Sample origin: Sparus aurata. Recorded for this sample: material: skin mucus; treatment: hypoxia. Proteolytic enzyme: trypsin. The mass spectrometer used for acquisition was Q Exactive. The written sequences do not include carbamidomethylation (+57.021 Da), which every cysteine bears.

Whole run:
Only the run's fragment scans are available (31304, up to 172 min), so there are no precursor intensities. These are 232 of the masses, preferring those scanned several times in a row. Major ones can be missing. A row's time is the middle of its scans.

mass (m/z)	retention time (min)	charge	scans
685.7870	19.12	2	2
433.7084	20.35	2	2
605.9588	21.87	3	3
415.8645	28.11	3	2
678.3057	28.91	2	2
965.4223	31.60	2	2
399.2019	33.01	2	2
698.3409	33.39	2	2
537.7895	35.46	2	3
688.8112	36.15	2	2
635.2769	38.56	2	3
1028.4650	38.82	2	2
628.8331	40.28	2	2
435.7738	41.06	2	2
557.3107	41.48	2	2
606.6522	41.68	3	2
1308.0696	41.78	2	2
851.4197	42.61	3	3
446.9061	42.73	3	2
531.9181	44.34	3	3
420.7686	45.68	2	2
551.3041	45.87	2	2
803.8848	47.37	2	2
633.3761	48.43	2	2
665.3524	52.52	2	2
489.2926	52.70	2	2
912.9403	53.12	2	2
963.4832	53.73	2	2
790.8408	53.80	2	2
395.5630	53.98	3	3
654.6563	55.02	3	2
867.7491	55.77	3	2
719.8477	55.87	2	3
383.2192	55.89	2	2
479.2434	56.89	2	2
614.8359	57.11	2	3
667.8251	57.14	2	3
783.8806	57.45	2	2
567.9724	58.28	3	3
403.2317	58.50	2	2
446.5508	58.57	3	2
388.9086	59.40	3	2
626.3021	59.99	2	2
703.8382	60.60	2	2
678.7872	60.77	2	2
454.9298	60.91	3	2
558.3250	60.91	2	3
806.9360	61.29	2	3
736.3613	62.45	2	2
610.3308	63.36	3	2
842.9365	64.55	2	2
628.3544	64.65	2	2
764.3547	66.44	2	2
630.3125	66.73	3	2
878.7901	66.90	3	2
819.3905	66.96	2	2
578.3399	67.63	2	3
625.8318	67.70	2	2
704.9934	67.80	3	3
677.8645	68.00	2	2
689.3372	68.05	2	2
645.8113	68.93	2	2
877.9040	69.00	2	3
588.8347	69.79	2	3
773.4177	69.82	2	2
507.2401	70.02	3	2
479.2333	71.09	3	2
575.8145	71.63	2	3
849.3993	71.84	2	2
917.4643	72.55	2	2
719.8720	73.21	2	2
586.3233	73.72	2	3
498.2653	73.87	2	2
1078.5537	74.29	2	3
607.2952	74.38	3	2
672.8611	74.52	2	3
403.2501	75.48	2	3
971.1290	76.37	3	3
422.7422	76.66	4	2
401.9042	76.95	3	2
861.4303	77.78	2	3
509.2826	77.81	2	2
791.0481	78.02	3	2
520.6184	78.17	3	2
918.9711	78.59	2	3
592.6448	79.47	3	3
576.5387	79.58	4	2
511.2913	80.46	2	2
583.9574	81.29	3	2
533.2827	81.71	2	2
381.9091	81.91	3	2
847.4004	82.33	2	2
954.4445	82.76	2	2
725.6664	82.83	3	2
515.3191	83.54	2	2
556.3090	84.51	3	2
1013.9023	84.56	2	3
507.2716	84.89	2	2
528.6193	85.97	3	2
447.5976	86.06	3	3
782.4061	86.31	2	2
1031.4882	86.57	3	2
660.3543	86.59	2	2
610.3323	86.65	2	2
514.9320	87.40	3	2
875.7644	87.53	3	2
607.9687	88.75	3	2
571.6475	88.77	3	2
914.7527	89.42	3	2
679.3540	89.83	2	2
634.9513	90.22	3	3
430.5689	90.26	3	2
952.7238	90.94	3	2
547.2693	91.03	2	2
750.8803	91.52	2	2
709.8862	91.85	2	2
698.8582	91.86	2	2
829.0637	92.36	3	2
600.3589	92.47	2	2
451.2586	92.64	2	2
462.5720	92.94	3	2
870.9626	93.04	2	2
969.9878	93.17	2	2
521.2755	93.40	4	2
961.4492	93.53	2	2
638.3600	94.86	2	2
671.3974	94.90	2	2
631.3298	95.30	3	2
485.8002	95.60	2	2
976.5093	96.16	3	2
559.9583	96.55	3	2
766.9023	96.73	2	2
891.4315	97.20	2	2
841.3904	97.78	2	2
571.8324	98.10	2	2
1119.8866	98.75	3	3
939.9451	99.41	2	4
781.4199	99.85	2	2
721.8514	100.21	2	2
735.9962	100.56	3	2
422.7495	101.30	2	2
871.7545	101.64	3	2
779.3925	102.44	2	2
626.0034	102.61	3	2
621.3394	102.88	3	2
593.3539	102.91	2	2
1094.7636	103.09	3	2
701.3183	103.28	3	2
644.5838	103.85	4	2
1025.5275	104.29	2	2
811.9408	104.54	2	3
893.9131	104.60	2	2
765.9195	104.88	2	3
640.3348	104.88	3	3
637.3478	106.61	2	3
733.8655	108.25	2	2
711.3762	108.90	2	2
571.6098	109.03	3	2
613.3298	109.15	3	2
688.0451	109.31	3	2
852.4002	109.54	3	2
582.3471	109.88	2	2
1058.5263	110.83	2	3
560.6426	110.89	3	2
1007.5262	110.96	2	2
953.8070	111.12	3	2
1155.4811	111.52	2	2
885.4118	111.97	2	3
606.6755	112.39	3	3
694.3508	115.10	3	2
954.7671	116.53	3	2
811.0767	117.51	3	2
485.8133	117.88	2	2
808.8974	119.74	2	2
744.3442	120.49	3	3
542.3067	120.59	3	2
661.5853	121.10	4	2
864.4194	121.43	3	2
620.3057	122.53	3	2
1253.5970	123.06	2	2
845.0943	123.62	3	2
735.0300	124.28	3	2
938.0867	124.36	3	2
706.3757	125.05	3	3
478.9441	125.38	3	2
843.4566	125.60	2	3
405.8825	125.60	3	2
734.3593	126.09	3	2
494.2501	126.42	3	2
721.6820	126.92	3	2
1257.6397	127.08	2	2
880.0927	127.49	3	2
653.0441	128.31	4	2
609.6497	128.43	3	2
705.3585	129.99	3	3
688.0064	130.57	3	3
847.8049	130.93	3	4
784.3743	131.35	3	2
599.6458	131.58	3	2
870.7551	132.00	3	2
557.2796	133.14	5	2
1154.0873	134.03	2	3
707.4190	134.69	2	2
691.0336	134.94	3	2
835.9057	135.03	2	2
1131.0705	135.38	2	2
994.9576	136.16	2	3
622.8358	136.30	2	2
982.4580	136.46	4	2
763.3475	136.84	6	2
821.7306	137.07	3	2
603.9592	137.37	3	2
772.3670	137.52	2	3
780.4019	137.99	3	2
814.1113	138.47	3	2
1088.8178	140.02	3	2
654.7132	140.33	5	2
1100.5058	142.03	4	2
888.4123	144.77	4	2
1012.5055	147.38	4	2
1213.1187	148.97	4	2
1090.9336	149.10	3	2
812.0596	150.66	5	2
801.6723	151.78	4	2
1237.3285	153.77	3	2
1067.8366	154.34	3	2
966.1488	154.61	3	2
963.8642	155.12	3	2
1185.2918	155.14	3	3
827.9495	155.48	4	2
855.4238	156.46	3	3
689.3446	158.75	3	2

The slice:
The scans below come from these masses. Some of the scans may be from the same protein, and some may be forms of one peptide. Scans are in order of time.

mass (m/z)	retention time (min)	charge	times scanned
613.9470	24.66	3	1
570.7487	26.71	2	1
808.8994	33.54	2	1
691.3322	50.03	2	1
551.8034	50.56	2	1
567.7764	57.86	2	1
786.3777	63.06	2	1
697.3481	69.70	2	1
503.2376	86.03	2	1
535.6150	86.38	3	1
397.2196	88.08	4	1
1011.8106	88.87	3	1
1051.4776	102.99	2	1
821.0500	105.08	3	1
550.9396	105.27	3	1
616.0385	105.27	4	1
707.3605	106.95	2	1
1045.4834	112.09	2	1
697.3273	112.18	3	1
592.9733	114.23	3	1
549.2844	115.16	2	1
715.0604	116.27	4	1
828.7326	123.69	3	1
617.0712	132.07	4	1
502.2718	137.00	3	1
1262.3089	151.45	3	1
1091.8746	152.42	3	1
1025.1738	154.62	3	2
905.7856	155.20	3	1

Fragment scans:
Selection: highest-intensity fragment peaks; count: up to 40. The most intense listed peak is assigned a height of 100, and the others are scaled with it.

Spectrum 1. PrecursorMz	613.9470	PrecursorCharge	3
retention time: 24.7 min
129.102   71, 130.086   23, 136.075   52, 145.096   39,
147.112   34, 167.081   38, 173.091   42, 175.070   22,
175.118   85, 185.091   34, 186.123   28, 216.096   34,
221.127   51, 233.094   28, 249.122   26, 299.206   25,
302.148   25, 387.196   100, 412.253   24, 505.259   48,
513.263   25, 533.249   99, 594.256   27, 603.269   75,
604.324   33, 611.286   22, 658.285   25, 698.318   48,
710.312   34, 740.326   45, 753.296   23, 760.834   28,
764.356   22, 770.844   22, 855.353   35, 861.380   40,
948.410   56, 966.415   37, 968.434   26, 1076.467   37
Labelled peaks: 136.075: imm Y, 145.096: a(2), 173.091: b(2), 175.070: SS internal, 175.118: y(1), 216.096: SQ internal, 221.127: TF-CO internal, 249.122: TF internal, 302.148: b(3)-H2O, 387.196: y(3), 594.256: y(5)-NH3, 611.286: y(5), 658.285: y(11)-NH3++, 698.318: y(6), 710.312: y(12)++, 760.834: y(13)++, 764.356: b(7), 861.380: y(7), 948.410: y(8), 1076.467: y(9)
Candidate: ATFTSQQQSYSSHPDR
Assignment confidence: 99%
Other candidates: nothing close
Source protein: a variant or close relative of Tripartite motif-containing protein 16-like (LOC115567801, A0A671VHI4)

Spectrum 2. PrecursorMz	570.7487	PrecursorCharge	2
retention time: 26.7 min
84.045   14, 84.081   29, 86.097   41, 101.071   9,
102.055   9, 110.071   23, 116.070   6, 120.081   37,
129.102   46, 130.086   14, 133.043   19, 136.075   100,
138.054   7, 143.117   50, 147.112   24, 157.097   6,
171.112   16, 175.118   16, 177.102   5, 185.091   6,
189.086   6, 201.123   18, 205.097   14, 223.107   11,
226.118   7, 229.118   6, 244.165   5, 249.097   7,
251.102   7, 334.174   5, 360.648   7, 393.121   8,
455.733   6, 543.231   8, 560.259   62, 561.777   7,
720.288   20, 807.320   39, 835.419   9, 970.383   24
Labelled peaks: 84.045: imm Q-NH3, 86.097: imm L/I, 101.071: imm Q, 133.043: imm C(cam), 136.075: imm Y, 143.117: a(2), 171.112: b(2), 175.118: y(1), 223.107: YS-CO internal, 226.118: PQ internal, 251.102: YS internal, 334.174: b(3), 360.648: y(5)++, 543.231: y(4)-NH3, 560.259: y(4), 720.288: y(5), 807.320: y(6), 970.383: y(7)
Candidate: GIYSCPQCR
Assignment confidence: 99%
Other candidates: nothing close
Source protein: a variant or close relative of Tripartite motif-containing protein 16-like (LOC115567801, A0A671VHI4)

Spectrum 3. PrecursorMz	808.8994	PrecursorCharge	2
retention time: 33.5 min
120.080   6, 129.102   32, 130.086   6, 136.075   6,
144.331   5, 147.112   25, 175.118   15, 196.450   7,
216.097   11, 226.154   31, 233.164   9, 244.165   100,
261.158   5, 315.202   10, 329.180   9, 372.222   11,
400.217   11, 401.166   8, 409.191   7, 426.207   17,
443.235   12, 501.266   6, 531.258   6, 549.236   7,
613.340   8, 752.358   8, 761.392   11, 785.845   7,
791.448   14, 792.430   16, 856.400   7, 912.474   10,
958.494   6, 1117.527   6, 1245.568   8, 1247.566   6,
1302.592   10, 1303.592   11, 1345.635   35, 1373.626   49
Labelled peaks: 120.080: imm F, 129.102: y(1)-H2O, 130.086: y(1)-NH3, 147.112: y(1), 216.097: SQ internal, 226.154: y(2)-H2O, 233.164: a(2), 244.165: y(2), 261.158: b(2), 315.202: y(3), 372.222: y(4), 501.266: y(5), 752.358: y(13)++, 761.392: b(6), 856.400: y(8), 1245.568: b(10), 1302.592: b(11), 1303.592: b(11) M+1, 1345.635: a(12), 1373.626: b(12)
Candidate: LFSQREPEEEGAPK
Assignment confidence: 99%
Other candidates: nothing close
Source protein: Cohesin subunit SA (STAG2, A0A671YXC6)

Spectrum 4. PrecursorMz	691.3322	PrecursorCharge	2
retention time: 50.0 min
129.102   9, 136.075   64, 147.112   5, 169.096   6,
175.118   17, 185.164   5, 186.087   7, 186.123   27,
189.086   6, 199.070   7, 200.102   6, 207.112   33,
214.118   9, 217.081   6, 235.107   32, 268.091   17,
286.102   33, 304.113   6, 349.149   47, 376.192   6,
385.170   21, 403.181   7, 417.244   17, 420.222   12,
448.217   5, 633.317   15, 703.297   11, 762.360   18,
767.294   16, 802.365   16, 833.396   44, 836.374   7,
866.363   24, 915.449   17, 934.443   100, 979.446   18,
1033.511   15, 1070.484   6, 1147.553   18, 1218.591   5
Labelled peaks: 136.075: imm Y, 175.118: y(1), 186.087: AN internal, 186.123: NV-CO internal, 189.086: TD-CO internal, 199.070: TD-H2O internal, 207.112: a(2), 214.118: NV internal, 217.081: TD internal, 235.107: b(2), 349.149: b(3), 403.181: TAET internal, 417.244: y(3), 420.222: a(4), 448.217: b(4), 633.317: y(5), 762.360: y(6), 833.396: y(7), 934.443: y(8), 1033.511: y(9), 1147.553: y(10), 1218.591: y(11)
Candidate: YANVTAETDLER
Assignment confidence: 75%
Other candidates: nothing close

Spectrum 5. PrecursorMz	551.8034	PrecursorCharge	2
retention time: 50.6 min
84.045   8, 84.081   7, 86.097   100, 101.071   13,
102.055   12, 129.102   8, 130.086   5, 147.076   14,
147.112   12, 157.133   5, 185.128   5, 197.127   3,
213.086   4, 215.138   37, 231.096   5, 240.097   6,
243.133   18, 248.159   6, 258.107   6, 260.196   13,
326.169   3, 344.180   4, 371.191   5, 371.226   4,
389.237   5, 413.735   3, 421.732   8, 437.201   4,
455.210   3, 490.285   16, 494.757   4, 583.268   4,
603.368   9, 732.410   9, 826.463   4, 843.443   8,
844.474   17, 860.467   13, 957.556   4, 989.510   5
Labelled peaks: nothing assigned
Candidate: unidentified

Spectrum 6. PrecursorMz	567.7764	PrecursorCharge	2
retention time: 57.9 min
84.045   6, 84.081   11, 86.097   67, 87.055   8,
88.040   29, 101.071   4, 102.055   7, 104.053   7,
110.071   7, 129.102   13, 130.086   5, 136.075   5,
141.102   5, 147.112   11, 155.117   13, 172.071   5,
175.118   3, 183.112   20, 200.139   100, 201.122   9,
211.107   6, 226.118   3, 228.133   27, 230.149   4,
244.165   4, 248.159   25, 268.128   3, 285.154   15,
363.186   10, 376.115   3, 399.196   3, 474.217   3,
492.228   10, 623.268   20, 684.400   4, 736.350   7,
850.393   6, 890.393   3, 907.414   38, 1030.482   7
Labelled peaks: 84.045: imm E-H2O, 84.081: imm K-NH3, 86.097: imm L/I, 87.055: a(1), 88.040: imm D, 102.055: imm E, 104.053: imm M, 129.102: y(1)-H2O, 130.086: y(1)-NH3, 147.112: y(1), 172.071: GN internal, 200.139: a(2), 211.107: b(2)-NH3, 228.133: b(2), 230.149: y(2)-H2O, 248.159: y(2), 268.128: b(3)-NH3, 285.154: b(3), 363.186: y(3), 376.115: MED internal, 399.196: b(4), 474.217: y(4)-H2O, 492.228: y(4), 623.268: y(5), 736.350: y(6), 850.393: y(7), 890.393: y(8)-NH3, 907.414: y(8)
Candidate: NLGNIMEDTK
Assignment confidence: 99%
Other candidates: nothing close
Source protein: Protein S100-A16-like (si:ch211-105c13.3, A0A671XBP9)

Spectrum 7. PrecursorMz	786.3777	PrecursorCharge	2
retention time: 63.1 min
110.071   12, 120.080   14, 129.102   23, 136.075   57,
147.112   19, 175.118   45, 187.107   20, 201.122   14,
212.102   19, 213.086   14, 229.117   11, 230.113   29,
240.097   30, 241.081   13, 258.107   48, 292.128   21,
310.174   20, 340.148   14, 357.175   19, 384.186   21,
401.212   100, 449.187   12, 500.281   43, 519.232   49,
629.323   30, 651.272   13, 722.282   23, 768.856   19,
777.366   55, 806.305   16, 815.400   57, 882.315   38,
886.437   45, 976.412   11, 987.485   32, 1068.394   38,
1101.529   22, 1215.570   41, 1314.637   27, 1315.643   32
Labelled peaks: 175.118: y(1), 201.122: EV-CO internal, 229.117: EV internal, 230.113: a(2), 240.097: b(2)-H2O, 241.081: b(2)-NH3, 258.107: b(2), 340.148: b(3)-NH3, 357.175: b(3), 384.186: y(3)-NH3, 401.212: y(3), 500.281: y(4), 629.323: y(5), 777.366: precursor-H2O++, 815.400: y(6), 886.437: y(7), 987.485: y(8), 1101.529: y(9), 1215.570: y(10), 1314.637: y(11), 1315.643: y(11) M+1
Candidate: QEVNNTAWEVPER
Assignment confidence: 99%
Other candidates: nothing close
Source protein: mitogen-activated protein kinase (MAPK12, A0A671TJN3)

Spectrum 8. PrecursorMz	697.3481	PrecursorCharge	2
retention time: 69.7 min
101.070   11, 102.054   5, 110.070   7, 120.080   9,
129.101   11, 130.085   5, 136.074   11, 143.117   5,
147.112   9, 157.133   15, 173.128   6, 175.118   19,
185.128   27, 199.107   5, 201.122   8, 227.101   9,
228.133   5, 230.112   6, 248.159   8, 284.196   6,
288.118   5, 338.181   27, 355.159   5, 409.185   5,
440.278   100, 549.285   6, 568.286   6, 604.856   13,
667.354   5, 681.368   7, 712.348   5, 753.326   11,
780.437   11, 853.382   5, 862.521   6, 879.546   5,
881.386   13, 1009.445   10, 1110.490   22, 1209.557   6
Labelled peaks: 101.070: imm Q, 136.074: imm Y, 157.133: a(2), 175.118: y(1), 185.128: b(2), 284.196: b(3), 338.181: y(2), 753.326: y(5), 881.386: y(6), 1009.445: y(7), 1110.490: y(8), 1209.557: y(9)
Candidate: LAVTQQNWDYR
Assignment confidence: 99%
Other candidates: nothing close
Source protein: DDB1- and CUL4-associated factor 11 (DCAF11, A0A671VPV0)

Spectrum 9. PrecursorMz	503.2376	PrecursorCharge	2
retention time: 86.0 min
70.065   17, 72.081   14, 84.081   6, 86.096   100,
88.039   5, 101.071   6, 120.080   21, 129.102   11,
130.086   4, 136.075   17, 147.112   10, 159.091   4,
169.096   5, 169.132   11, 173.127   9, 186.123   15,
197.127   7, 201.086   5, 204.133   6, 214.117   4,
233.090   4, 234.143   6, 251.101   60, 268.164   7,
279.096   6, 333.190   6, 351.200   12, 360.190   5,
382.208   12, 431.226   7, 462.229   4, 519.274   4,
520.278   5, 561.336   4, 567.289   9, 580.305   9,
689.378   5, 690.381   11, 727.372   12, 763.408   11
Labelled peaks: 84.081: imm K-NH3, 88.039: a(1), 101.071: imm Q, 120.080: imm F, 129.102: y(1)-H2O, 130.086: y(1)-NH3, 136.075: imm Y, 147.112: y(1), 186.123: y(2)-H2O, 204.133: y(2), 251.101: a(2), 279.096: b(2), 333.190: y(3)-H2O, 351.200: y(3), 462.229: y(4)-NH3, 580.305: y(5), 727.372: y(6)
Candidate: DYFTQFGK
Assignment confidence: 99%
Other candidates: nothing close
Source protein: Heterogeneous nuclear ribonucleoprotein A1b (HNRNPA1L2, A0A671X7L2)

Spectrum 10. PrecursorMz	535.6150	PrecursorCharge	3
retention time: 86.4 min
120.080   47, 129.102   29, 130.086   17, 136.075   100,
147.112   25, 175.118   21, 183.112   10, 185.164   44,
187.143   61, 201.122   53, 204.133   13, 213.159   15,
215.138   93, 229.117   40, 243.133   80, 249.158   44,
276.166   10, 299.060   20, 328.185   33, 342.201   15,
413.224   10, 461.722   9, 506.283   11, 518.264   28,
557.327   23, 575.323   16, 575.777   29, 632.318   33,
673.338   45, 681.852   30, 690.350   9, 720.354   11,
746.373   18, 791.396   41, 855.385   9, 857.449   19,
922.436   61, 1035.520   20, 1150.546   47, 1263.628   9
Labelled peaks: 129.102: y(1)-H2O, 130.086: y(1)-NH3, 147.112: y(1), 185.164: VI-CO internal, 201.122: EV-CO internal, 204.133: y(2), 213.159: VI internal, 215.138: a(2), 229.117: EV internal, 243.133: b(2), 328.185: VID internal, 342.201: b(3), 461.722: y(8)++, 518.264: y(9)++, 575.323: y(5), 575.777: y(10)++, 632.318: y(11)++, 673.338: y(12)-NH3++, 681.852: y(12)++, 690.350: y(6), 746.373: y(13)++, 791.396: y(7), 922.436: y(8), 1035.520: y(9), 1150.546: y(10), 1263.628: y(11)
Candidate: IEVIDIMTDRNTGK
Assignment confidence: 99%
Other candidates: nothing close
Source protein: Heterogeneous nuclear ribonucleoprotein A1b (HNRNPA1L2, A0A671X7L2)

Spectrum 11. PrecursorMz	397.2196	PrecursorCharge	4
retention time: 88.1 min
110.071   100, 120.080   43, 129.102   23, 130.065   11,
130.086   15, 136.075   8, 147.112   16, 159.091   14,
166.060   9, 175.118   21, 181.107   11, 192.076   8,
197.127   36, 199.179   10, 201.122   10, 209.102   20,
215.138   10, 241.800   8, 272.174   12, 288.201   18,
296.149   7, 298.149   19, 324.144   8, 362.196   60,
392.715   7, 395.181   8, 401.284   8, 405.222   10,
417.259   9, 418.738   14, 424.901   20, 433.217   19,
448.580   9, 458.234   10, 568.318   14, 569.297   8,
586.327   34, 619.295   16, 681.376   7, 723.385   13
Labelled peaks: 110.071: imm H, 129.102: y(1)-H2O, 130.086: y(1)-NH3, 147.112: y(1), 159.091: imm W, 181.107: AH-CO internal, 209.102: AH internal, 215.138: a(2), 241.800: y(6)+++, 296.149: HW-CO internal, 324.144: HW internal, 362.196: y(6)++, 392.715: precursor-H2O++++, 395.181: AHW internal, 405.222: b(10)+++, 418.738: y(7)++, 424.901: y(10)+++, 433.217: b(4)-H2O, 448.580: y(11)+++, 568.318: y(9)++, 569.297: y(5)-NH3, 586.327: y(5), 619.295: b(5)-H2O, 723.385: y(6)
Candidate: ELAHWIIHGRPEK
Assignment confidence: 99%
Other candidates: nothing close
Source protein: Sarcosine dehydrogenase, mitochondrial (SARDH, A0A671X3W7)

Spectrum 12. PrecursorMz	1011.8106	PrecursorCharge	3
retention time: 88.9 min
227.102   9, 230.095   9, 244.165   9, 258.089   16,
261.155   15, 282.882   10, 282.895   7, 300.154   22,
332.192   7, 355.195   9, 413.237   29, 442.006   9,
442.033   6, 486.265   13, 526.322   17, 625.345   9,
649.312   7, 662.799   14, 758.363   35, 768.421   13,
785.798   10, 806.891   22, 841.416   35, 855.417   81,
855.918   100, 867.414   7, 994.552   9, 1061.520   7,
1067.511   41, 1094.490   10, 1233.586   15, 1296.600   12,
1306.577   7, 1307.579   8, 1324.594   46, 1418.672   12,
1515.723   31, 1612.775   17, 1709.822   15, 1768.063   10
Labelled peaks: 227.102: EP internal, 230.095: PC-CO internal, 258.089: PC internal, 261.155: y(2), 332.192: y(3), 625.345: b(6), 649.312: y(6), 662.799: b(12)++, 758.363: y(14)++, 806.891: y(15)++, 841.416: b(8), 855.417: y(16)++, 855.918: y(16)++ M+1, 1067.511: b(10), 1094.490: y(10), 1296.600: a(12), 1306.577: b(12)-H2O, 1307.579: b(12)-H2O M+1, 1324.594: b(12), 1418.672: y(13), 1515.723: y(14), 1612.775: y(15), 1709.822: y(16)
Candidate: HLGLGFSEPEPCPPPPVQSQTETTDANK
Assignment confidence: 90%
Other candidates: nothing close
Source protein: Small acidic protein (C11orf58, A0A671YFU4)

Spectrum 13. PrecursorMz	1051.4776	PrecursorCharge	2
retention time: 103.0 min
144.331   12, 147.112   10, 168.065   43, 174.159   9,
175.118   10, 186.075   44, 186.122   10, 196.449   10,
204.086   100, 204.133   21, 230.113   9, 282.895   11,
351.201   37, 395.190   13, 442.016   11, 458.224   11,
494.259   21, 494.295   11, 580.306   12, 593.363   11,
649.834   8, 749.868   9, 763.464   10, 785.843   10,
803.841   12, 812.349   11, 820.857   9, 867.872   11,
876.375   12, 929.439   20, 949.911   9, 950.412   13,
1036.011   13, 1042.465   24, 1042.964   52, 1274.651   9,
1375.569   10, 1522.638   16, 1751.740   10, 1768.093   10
Compared with scan 9, this peptide measures about 1096.48 Da heavier. The peaks in common include scan 9's y(1), y(2), y(3) and y(5). Moved by the same mass: that scan's b(2) to 1375.569 (b(11) here).
Labelled peaks: 147.112: y(1), 186.122: y(2)-H2O, 204.133: y(2), 230.113: TQ internal, 351.201: y(3), 580.306: y(5), 749.868: y(12)++, 812.349: b(13)++, 876.375: b(14)++, 929.439: y(15)++, 949.911: b(15)++, 950.412: b(15)++ M+1, 1042.465: precursor-H2O++, 1042.964: precursor-NH3++, 1274.651: y(10), 1375.569: b(11), 1522.638: b(12), 1751.740: b(14)
Candidate: EDTEESHLRDYFTQFGK
Assignment confidence: 99%
Other candidates: nothing close
Source protein: Heterogeneous nuclear ribonucleoprotein A1b (HNRNPA1L2, A0A671X7L2)

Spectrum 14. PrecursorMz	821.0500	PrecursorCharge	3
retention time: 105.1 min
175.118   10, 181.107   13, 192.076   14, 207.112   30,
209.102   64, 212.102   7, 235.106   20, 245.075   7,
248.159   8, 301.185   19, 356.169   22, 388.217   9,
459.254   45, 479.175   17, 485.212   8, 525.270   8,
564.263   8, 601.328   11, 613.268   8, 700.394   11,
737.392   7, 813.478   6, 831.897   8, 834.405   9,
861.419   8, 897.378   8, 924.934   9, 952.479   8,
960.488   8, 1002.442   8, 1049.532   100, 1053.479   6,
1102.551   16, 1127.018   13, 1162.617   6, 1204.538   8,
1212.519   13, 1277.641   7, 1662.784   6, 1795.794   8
Labelled peaks: 181.107: a(2), 209.102: b(2), 248.159: y(2), 356.169: b(3), 459.254: y(4), 485.212: b(4), 564.263: b(10)++, 613.268: b(5), 831.897: y(15)++, 861.419: y(7), 924.934: y(16)++, 960.488: y(8), 1053.479: y(18)++, 1127.018: y(19)++, 1662.784: y(15)
Candidate: AHFEQWGGLTDCVVMRDPNTK
Assignment confidence: 99%
Other candidates: nothing close
Source protein: Heterogeneous nuclear ribonucleoprotein A1b (HNRNPA1L2, A0A671X7L2)

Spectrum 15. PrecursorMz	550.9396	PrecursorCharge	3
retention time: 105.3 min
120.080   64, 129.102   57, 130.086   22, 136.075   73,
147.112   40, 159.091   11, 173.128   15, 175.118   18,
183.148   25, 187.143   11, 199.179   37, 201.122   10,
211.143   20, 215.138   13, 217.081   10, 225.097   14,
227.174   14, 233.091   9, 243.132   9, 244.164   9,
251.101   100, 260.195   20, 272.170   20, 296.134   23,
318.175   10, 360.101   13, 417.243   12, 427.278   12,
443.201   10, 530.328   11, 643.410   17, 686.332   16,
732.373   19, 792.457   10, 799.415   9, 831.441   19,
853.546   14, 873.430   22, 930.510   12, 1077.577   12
Labelled peaks: 120.080: imm F, 129.102: y(1)-H2O, 130.086: y(1)-NH3, 136.075: imm Y, 147.112: y(1), 187.143: y(3)++, 199.179: IL-CO internal, 227.174: IL internal, 251.101: a(2), 260.195: y(2), 296.134: TGH internal, 360.101: DED internal, 443.201: TGHF internal, 732.373: y(6), 831.441: y(7), 930.510: y(8), 1077.577: y(9)
Candidate: DYTGHFVVDEDILK
Assignment confidence: 99%
Other candidates: nothing close
Source protein: Hydroxysteroid dehydrogenase-like protein 2 (HSDL2, A0A671W370)

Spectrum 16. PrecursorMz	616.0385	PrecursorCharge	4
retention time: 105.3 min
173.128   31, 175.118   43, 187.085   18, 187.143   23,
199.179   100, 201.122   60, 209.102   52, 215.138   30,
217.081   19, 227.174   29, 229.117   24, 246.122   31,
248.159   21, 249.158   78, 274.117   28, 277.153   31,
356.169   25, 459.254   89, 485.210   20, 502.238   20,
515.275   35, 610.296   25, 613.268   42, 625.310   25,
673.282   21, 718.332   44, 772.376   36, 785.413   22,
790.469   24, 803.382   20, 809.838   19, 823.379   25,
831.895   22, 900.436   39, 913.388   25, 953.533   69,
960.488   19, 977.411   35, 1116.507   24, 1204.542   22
The same neutral mass as scan 14, at another charge and at about the same time. Shared peaks include scan 14's b(2), b(3), b(4), b(5), y(2), y(4), y(8) and y(15)++.
Labelled peaks: 209.102: b(2), 248.159: y(2), 356.169: b(3), 459.254: y(4), 485.210: b(4), 502.238: VMRD internal, 610.296: y(10)++, 613.268: b(5), 718.332: y(12)++, 803.382: y(14)++, 823.379: y(15)-NH3++, 831.895: y(15)++, 913.388: b(8), 960.488: y(8)
Candidate: AHFEQWGGLTDCVVMRDPNTK
Assignment confidence: 99%
Other candidates: nothing close
Source protein: Heterogeneous nuclear ribonucleoprotein A1b (HNRNPA1L2, A0A671X7L2)

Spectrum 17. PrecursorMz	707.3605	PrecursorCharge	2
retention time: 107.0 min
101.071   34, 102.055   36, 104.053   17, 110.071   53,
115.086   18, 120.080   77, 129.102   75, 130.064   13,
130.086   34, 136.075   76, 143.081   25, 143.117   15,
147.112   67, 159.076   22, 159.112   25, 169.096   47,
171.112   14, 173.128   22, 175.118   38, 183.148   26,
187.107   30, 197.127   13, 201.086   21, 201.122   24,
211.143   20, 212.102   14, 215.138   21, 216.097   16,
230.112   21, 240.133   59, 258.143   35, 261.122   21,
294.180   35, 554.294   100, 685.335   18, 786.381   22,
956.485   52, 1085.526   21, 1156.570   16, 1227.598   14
Labelled peaks: 102.055: imm E, 104.053: imm M, 115.086: AA-CO internal, 120.080: imm F, 129.102: y(1)-H2O, 130.086: y(1)-NH3, 136.075: imm Y, 143.081: AA internal, 143.117: GL-CO internal, 147.112: y(1), 159.076: SA internal, 159.112: a(2), 169.096: b(2)-H2O, 171.112: GL internal, 187.107: b(2), 197.127: LT-H2O internal, 201.086: AE internal, 212.102: SAA-H2O internal, 215.138: LT internal, 230.112: SAA internal, 240.133: b(3)-H2O, 258.143: b(3), 261.122: PY internal, 294.180: y(2), 554.294: y(4), 685.335: y(5), 786.381: y(6), 956.485: y(8), 1085.526: y(9), 1156.570: y(10), 1227.598: y(11)
Candidate: VSAAEGLTMPYFK
Assignment confidence: 99%
Other candidates: nothing close
Source protein: mitogen-activated protein kinase (MAPK12, A0A671TJN3)

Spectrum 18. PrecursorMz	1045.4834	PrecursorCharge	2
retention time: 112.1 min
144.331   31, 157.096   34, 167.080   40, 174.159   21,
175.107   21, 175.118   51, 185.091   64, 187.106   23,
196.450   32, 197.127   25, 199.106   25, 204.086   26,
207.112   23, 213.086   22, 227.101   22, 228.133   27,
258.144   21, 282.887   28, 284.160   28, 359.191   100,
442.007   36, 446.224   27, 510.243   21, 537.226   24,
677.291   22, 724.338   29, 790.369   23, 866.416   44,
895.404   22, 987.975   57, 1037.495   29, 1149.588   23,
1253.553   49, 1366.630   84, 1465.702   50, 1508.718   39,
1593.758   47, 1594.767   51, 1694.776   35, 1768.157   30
Labelled peaks: 175.118: y(1), 185.091: a(2), 213.086: b(2), 510.243: PFHQ internal, 724.338: b(6), 895.404: y(7), 987.975: y(16)++, 1253.553: y(10), 1366.630: y(11), 1465.702: y(12), 1593.758: y(13), 1594.767: y(13) M+1
Candidate: DPFHQVLTEQGCVFQER
Assignment confidence: 90%
Other candidates: nothing close
Source protein: Sarcosine dehydrogenase, mitochondrial (SARDH, A0A671X3W7)

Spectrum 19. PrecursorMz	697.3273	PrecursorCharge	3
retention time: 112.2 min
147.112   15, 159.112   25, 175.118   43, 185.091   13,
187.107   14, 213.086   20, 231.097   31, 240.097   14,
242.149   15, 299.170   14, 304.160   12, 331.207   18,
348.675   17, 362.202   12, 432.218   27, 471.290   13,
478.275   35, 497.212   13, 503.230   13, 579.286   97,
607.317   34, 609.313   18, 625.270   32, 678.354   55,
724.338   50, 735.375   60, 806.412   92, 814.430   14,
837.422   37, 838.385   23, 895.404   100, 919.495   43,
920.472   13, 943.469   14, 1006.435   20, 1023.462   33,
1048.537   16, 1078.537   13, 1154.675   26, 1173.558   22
The same neutral mass as scan 18, in a different charge state and at about the same time. Shared peaks include scan 18's b(2), b(6), y(1) and y(7).
Labelled peaks: 175.118: y(1), 185.091: a(2), 213.086: b(2), 231.097: TE internal, 304.160: y(2), 432.218: y(3), 497.212: b(4), 503.230: y(8)-H2O++, 579.286: y(4), 609.313: PFHQV internal, 625.270: b(5), 678.354: y(5), 724.338: b(6), 837.422: b(7), 838.385: y(6), 895.404: y(7), 1006.435: y(8)-NH3, 1023.462: y(8)
Candidate: DPFHQVLTEQGCVFQER
Assignment confidence: 99%
Other candidates: nothing close
Source protein: Sarcosine dehydrogenase, mitochondrial (SARDH, A0A671X3W7)
Likely also present: LGKVDATEETELAQEFGVR (3+), giving 331.207: y(3), 478.275: y(4), 607.317: y(5), 735.375: y(6), 806.412: y(7), 814.430: b(8), 919.495: y(8), 943.469: b(9), 1048.537: y(9), 1173.558: b(11)

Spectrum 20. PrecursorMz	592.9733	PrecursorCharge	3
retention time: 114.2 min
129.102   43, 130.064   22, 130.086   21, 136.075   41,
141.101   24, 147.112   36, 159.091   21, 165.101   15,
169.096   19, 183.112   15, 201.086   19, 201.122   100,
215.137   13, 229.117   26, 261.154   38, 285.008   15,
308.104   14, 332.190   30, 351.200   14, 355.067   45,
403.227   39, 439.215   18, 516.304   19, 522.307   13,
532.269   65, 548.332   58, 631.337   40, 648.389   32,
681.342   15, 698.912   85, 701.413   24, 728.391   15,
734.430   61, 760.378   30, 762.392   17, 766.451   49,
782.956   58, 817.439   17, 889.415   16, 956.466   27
Labelled peaks: 129.102: y(1)-H2O, 130.086: y(1)-NH3, 136.075: imm Y, 147.112: y(1), 261.154: y(3), 332.190: y(4), 351.200: b(4)-H2O, 403.227: y(5), 532.269: y(6), 631.337: y(7), 728.391: b(7)-H2O, 760.378: y(8), 817.439: b(8), 889.415: y(9)
Candidate: LPGTIYTAAEEVEAAGGK
Assignment confidence: 99%
Other candidates: nothing close
Source protein: Hydroxysteroid dehydrogenase-like protein 2 (HSDL2, A0A671W370)

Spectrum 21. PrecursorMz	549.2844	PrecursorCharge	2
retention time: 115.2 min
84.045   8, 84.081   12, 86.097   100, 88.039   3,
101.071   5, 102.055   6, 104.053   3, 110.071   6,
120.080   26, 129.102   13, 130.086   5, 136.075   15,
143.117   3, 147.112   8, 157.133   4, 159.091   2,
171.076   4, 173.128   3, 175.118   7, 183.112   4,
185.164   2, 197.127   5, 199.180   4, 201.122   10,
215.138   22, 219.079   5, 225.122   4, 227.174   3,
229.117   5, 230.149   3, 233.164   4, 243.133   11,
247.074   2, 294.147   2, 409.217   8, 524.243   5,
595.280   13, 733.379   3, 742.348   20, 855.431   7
Labelled peaks: 84.045: imm E-H2O, 86.097: imm L/I, 88.039: imm D, 102.055: a(1), 120.080: imm F, 175.118: y(1), 199.180: LI-CO internal, 215.138: a(2), 225.122: b(2)-H2O, 227.174: LI internal, 243.133: b(2), 409.217: y(3), 524.243: y(4), 595.280: y(5), 742.348: y(6), 855.431: y(7)
Candidate: ELIFADFSR
Assignment confidence: 99%
Other candidates: nothing close
Source protein: Niban apoptosis regulator 2a (NIBAN2, A0A671YY42)

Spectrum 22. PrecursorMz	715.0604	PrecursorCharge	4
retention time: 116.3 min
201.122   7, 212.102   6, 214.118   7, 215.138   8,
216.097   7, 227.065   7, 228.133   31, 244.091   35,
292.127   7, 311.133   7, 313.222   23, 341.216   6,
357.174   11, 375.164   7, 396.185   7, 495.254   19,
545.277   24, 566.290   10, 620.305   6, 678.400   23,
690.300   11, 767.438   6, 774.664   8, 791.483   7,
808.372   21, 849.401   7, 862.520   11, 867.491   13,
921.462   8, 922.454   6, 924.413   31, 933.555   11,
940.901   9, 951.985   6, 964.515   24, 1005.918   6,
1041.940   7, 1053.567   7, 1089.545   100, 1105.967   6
Labelled peaks: 216.097: a(2), 227.065: b(2)-NH3, 244.091: b(2), 357.174: b(3), 690.300: y(6), 924.413: y(8), 1005.918: y(17)++
Candidate: DQLYQQAMEEAAWTHMPHPSDSER
Assignment confidence: 60%
Other candidates: nothing close
Source protein: CCR4-NOT transcription complex subunit 3 (CNOT3, A0A671XBX2), if the peptide is right
Likely also present: AVGIPAIGFSPMNR (2+), giving 228.133: b(3), 341.216: b(4), 808.372: y(7), 1089.545: y(10)

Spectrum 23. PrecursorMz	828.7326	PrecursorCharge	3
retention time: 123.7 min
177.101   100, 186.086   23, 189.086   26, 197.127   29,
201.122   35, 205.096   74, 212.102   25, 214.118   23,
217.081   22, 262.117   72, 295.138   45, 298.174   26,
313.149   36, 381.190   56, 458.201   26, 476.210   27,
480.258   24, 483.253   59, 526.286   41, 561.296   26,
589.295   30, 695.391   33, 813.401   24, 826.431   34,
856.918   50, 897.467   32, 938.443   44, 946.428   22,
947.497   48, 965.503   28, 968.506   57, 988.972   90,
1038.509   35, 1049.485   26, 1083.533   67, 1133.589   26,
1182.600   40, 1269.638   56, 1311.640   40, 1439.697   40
Labelled peaks: 177.101: a(2), 201.122: VT internal, 205.096: b(2), 262.117: b(3), 695.391: y(6), 813.401: y(15)++, 826.431: y(7), 856.918: y(16)++, 897.467: y(8), 938.443: y(17)++, 946.428: b(9), 968.506: y(9), 988.972: y(18)++, 1038.509: y(19)++, 1083.533: y(10), 1182.600: y(11), 1311.640: y(12), 1439.697: y(13)
Candidate: GFGFVTYSSVQEVDAAMSARPHK
Assignment confidence: 90%
Other candidates: nothing close
Source protein: Heterogeneous nuclear ribonucleoprotein A1b (HNRNPA1L2, A0A671X7L2)

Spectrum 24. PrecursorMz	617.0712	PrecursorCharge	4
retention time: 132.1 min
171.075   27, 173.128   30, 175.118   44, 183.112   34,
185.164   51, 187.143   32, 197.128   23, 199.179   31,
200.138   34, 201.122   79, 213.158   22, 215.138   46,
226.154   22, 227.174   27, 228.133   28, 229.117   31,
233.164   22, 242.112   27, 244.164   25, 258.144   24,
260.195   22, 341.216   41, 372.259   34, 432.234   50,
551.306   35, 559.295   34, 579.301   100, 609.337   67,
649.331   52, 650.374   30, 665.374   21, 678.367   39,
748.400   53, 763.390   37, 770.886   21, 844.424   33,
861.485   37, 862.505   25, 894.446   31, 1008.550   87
Labelled peaks: 244.164: y(4)++, 258.144: y(2)-NH3, 432.234: b(4), 551.306: a(5), 579.301: b(5), 650.374: a(6), 678.367: b(6), 894.446: y(15)++
Candidate: RGFAFVTFDDHDSVDRIVIQK
Assignment confidence: 60%
Other candidates: nothing close
Source protein: Heterogeneous nuclear ribonucleoprotein A1b (HNRNPA1L2, A0A671X7L2), if the peptide is right

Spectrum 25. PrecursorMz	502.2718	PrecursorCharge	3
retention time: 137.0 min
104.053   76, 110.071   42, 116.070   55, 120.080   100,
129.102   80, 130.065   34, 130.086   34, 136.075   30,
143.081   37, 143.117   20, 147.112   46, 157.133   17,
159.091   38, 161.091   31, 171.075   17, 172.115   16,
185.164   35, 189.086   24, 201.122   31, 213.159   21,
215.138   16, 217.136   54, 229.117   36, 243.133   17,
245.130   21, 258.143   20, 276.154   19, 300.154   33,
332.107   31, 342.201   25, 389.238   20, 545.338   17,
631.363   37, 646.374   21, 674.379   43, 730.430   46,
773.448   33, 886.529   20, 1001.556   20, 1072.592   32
Labelled peaks: 104.053: imm M, 129.102: y(1)-H2O, 130.086: y(1)-NH3, 147.112: y(1), 161.091: a(2), 171.075: b(2)-H2O, 189.086: b(2), 300.154: LAD internal, 342.201: LVE internal, 545.338: y(4), 674.379: y(5), 773.448: y(6), 886.529: y(7), 1001.556: y(8), 1072.592: y(9)
Candidate: STMLADLVEELRK
Assignment confidence: 99%
Other candidates: nothing close
Source protein: a variant or close relative of Tripartite motif-containing protein 16-like (LOC115567801, A0A671VHI4)

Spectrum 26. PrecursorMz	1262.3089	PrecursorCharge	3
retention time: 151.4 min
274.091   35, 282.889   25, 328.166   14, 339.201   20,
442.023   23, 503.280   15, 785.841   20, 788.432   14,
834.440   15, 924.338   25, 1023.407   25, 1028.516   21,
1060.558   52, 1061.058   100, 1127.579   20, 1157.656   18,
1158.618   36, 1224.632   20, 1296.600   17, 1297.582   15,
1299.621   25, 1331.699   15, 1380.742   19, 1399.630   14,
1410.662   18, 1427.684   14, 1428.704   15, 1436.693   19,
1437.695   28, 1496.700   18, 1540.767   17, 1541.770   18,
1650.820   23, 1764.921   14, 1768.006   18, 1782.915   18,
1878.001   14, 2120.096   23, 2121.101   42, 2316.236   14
Labelled peaks: nothing assigned
Candidate: not identified

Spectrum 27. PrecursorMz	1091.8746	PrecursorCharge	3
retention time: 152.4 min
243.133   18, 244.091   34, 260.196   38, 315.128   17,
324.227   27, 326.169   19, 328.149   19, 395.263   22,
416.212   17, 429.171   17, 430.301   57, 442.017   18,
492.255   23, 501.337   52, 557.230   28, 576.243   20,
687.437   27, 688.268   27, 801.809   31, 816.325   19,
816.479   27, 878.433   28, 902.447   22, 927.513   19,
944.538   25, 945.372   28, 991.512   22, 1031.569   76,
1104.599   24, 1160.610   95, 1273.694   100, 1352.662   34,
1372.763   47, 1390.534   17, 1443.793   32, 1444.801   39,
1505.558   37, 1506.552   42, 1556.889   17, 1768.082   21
Labelled peaks: nothing assigned
Candidate: no reliable match
Some peaks fit a peptide that may have been co-isolated: DQANQMQENMEADPLLAVLESQESVAGLLK (3+), giving 244.091: b(2), 260.196: y(2), 315.128: b(3), 429.171: b(4), 430.301: y(4), 501.337: y(5), 557.230: b(5), 687.437: y(7), 688.268: b(6), 816.325: b(7), 816.479: y(8), 944.538: y(9), 945.372: b(8), 1031.569: y(10), 1160.610: y(11), 1273.694: y(12), 1372.763: y(13), 1390.534: b(12), 1505.558: b(13), 1556.889: y(15)

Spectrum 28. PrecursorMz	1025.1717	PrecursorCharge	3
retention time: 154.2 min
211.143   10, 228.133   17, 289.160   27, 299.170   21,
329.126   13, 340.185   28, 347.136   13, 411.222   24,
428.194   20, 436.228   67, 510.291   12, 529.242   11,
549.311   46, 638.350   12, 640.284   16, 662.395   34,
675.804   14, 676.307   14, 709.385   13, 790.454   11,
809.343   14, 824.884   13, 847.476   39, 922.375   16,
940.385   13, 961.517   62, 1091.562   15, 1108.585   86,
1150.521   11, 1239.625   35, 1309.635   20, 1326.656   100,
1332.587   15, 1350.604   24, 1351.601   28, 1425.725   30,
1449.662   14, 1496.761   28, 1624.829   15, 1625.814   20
Labelled peaks: 211.143: PL internal, 228.133: VQ internal, 289.160: y(2), 299.170: AVQ internal, 329.126: b(4)-H2O, 340.185: PLE internal, 347.136: b(4), 411.222: PLEA internal, 428.194: b(5)-H2O, 436.228: y(3), 510.291: PLEAV internal, 529.242: b(6)-H2O, 549.311: y(4), 638.350: PLEAVQ internal, 662.395: y(5), 676.307: b(7)-H2O, 790.454: y(6), 809.343: b(8), 847.476: y(7), 922.375: b(9)-H2O, 940.385: b(9), 961.517: y(8), 1091.562: y(9)-NH3, 1108.585: y(9), 1150.521: b(11), 1239.625: y(10), 1309.635: y(11)-NH3, 1326.656: y(11), 1332.587: b(13)-H2O, 1350.604: b(13), 1351.601: b(13) M+1, 1425.725: y(12), 1449.662: b(14), 1496.761: y(13), 1624.829: y(14)
Candidate: GMGTVTFDMPLEAVQAVSMFNGQLLFNR
Assignment confidence: 99%
Other candidates: nothing close
Source protein: Heterogeneous nuclear ribonucleoprotein M (HNRNPM, A0A671YYM3)

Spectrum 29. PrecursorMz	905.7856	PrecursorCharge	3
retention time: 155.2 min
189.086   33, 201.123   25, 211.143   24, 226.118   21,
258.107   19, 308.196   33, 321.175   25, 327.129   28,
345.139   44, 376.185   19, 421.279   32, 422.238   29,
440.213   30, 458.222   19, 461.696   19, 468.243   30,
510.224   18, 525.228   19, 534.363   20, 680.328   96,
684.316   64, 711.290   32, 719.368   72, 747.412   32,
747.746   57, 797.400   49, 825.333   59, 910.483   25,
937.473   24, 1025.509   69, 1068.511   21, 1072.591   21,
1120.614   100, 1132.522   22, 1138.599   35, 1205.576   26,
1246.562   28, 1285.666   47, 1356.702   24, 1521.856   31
Labelled peaks: 308.196: PPL internal, 321.175: y(3), 376.185: FLD internal, 422.238: PPLN internal, 468.243: y(4), 525.228: b(5), 684.316: y(6), 711.290: b(7), 797.400: y(7), 825.333: b(9), 910.483: y(8), 1025.509: y(9), 1132.522: b(12), 1138.599: y(10), 1246.562: b(13), 1285.666: y(11), 1356.702: y(12)
Candidate: DPSPQGEGGPPLNLAFLDILSEFSSK
Assignment confidence: 98%
Other candidates: nothing close
Source protein: Cohesin subunit SA (STAG2, A0A671YXC6)
Likely also present: TSSSLPPIILLQFLHMAFPQFAEK (3+), giving 189.086: b(2), 719.368: y(6), 937.473: y(8), 1068.511: y(9), 1205.576: y(10)

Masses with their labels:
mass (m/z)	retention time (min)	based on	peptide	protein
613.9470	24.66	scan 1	ATFTSQQQSYSSHPDR	a variant or close relative of Tripartite motif-containing protein 16-like (A0A671VHI4)
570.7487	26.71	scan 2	GIYSCPQCR	a variant or close relative of Tripartite motif-containing protein 16-like (A0A671VHI4)
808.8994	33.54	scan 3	LFSQREPEEEGAPK	STAG2
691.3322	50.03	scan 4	YANVTAETDLER (uncertain)	-
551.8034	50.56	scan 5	unlabelled	-
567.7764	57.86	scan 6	NLGNIMEDTK	si:ch211-105c13.3
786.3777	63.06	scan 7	QEVNNTAWEVPER	MAPK12
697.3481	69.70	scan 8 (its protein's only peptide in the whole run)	LAVTQQNWDYR	DCAF11 (rests on one peptide)
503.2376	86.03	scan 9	DYFTQFGK	HNRNPA1L2
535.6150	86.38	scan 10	IEVIDIMTDRNTGK	HNRNPA1L2
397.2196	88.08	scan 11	ELAHWIIHGRPEK	SARDH
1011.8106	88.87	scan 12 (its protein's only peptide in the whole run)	HLGLGFSEPEPCPPPPVQSQTETTDANK	C11orf58 (rests on one peptide)
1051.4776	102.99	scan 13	EDTEESHLRDYFTQFGK	HNRNPA1L2
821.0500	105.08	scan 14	AHFEQWGGLTDCVVMRDPNTK	HNRNPA1L2
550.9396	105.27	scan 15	DYTGHFVVDEDILK	HSDL2
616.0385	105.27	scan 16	AHFEQWGGLTDCVVMRDPNTK	HNRNPA1L2
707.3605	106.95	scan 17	VSAAEGLTMPYFK	MAPK12
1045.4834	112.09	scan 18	DPFHQVLTEQGCVFQER	SARDH
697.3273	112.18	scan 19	DPFHQVLTEQGCVFQER	SARDH
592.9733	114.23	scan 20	LPGTIYTAAEEVEAAGGK	HSDL2
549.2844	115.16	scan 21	ELIFADFSR	NIBAN2
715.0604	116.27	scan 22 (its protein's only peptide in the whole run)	DQLYQQAMEEAAWTHMPHPSDSER (uncertain)	CNOT3, if the peptide is right (rests on one peptide)
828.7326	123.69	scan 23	GFGFVTYSSVQEVDAAMSARPHK	HNRNPA1L2
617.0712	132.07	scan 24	RGFAFVTFDDHDSVDRIVIQK (uncertain)	HNRNPA1L2, if the peptide is right
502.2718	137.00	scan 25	STMLADLVEELRK	a variant or close relative of Tripartite motif-containing protein 16-like (A0A671VHI4)
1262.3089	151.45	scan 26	unlabelled	-
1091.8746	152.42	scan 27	unlabelled	-
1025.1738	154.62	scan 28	GMGTVTFDMPLEAVQAVSMFNGQLLFNR	HNRNPM
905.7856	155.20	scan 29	DPSPQGEGGPPLNLAFLDILSEFSSK	STAG2

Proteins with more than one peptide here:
- Scans 1, 2 and 25: 3 peptides of Tripartite motif-containing protein 16-like (LOC115567801, A0A671VHI4) or of its close relatives.
- Scans 3 and 29: 2 peptides of Cohesin subunit SA (STAG2, A0A671YXC6). These scans cover residues 430-443 and 978-1003 of its 1272 residues.
- Scans 7 and 17: 2 peptides of mitogen-activated protein kinase (MAPK12, A0A671TJN3). These scans cover residues 51-63 and 329-341 of its 392 residues.
- Scans 9, 10, 13, 14, 16 and 23: 5 peptides of Heterogeneous nuclear ribonucleoprotein A1b (HNRNPA1L2, A0A671X7L2). These scans cover residues 31-51, 55-77 and 113-143 of its 344 residues. Scan 24 may belong here too.
- Scans 11, 18 and 19: 2 peptides of Sarcosine dehydrogenase, mitochondrial (SARDH, A0A671X3W7). These scans cover residues 425-437 and 488-504 of its 921 residues.
- Scans 15 and 20: 2 peptides of Hydroxysteroid dehydrogenase-like protein 2 (HSDL2, A0A671W370). These scans cover residues 71-88 and 258-271 of its 440 residues.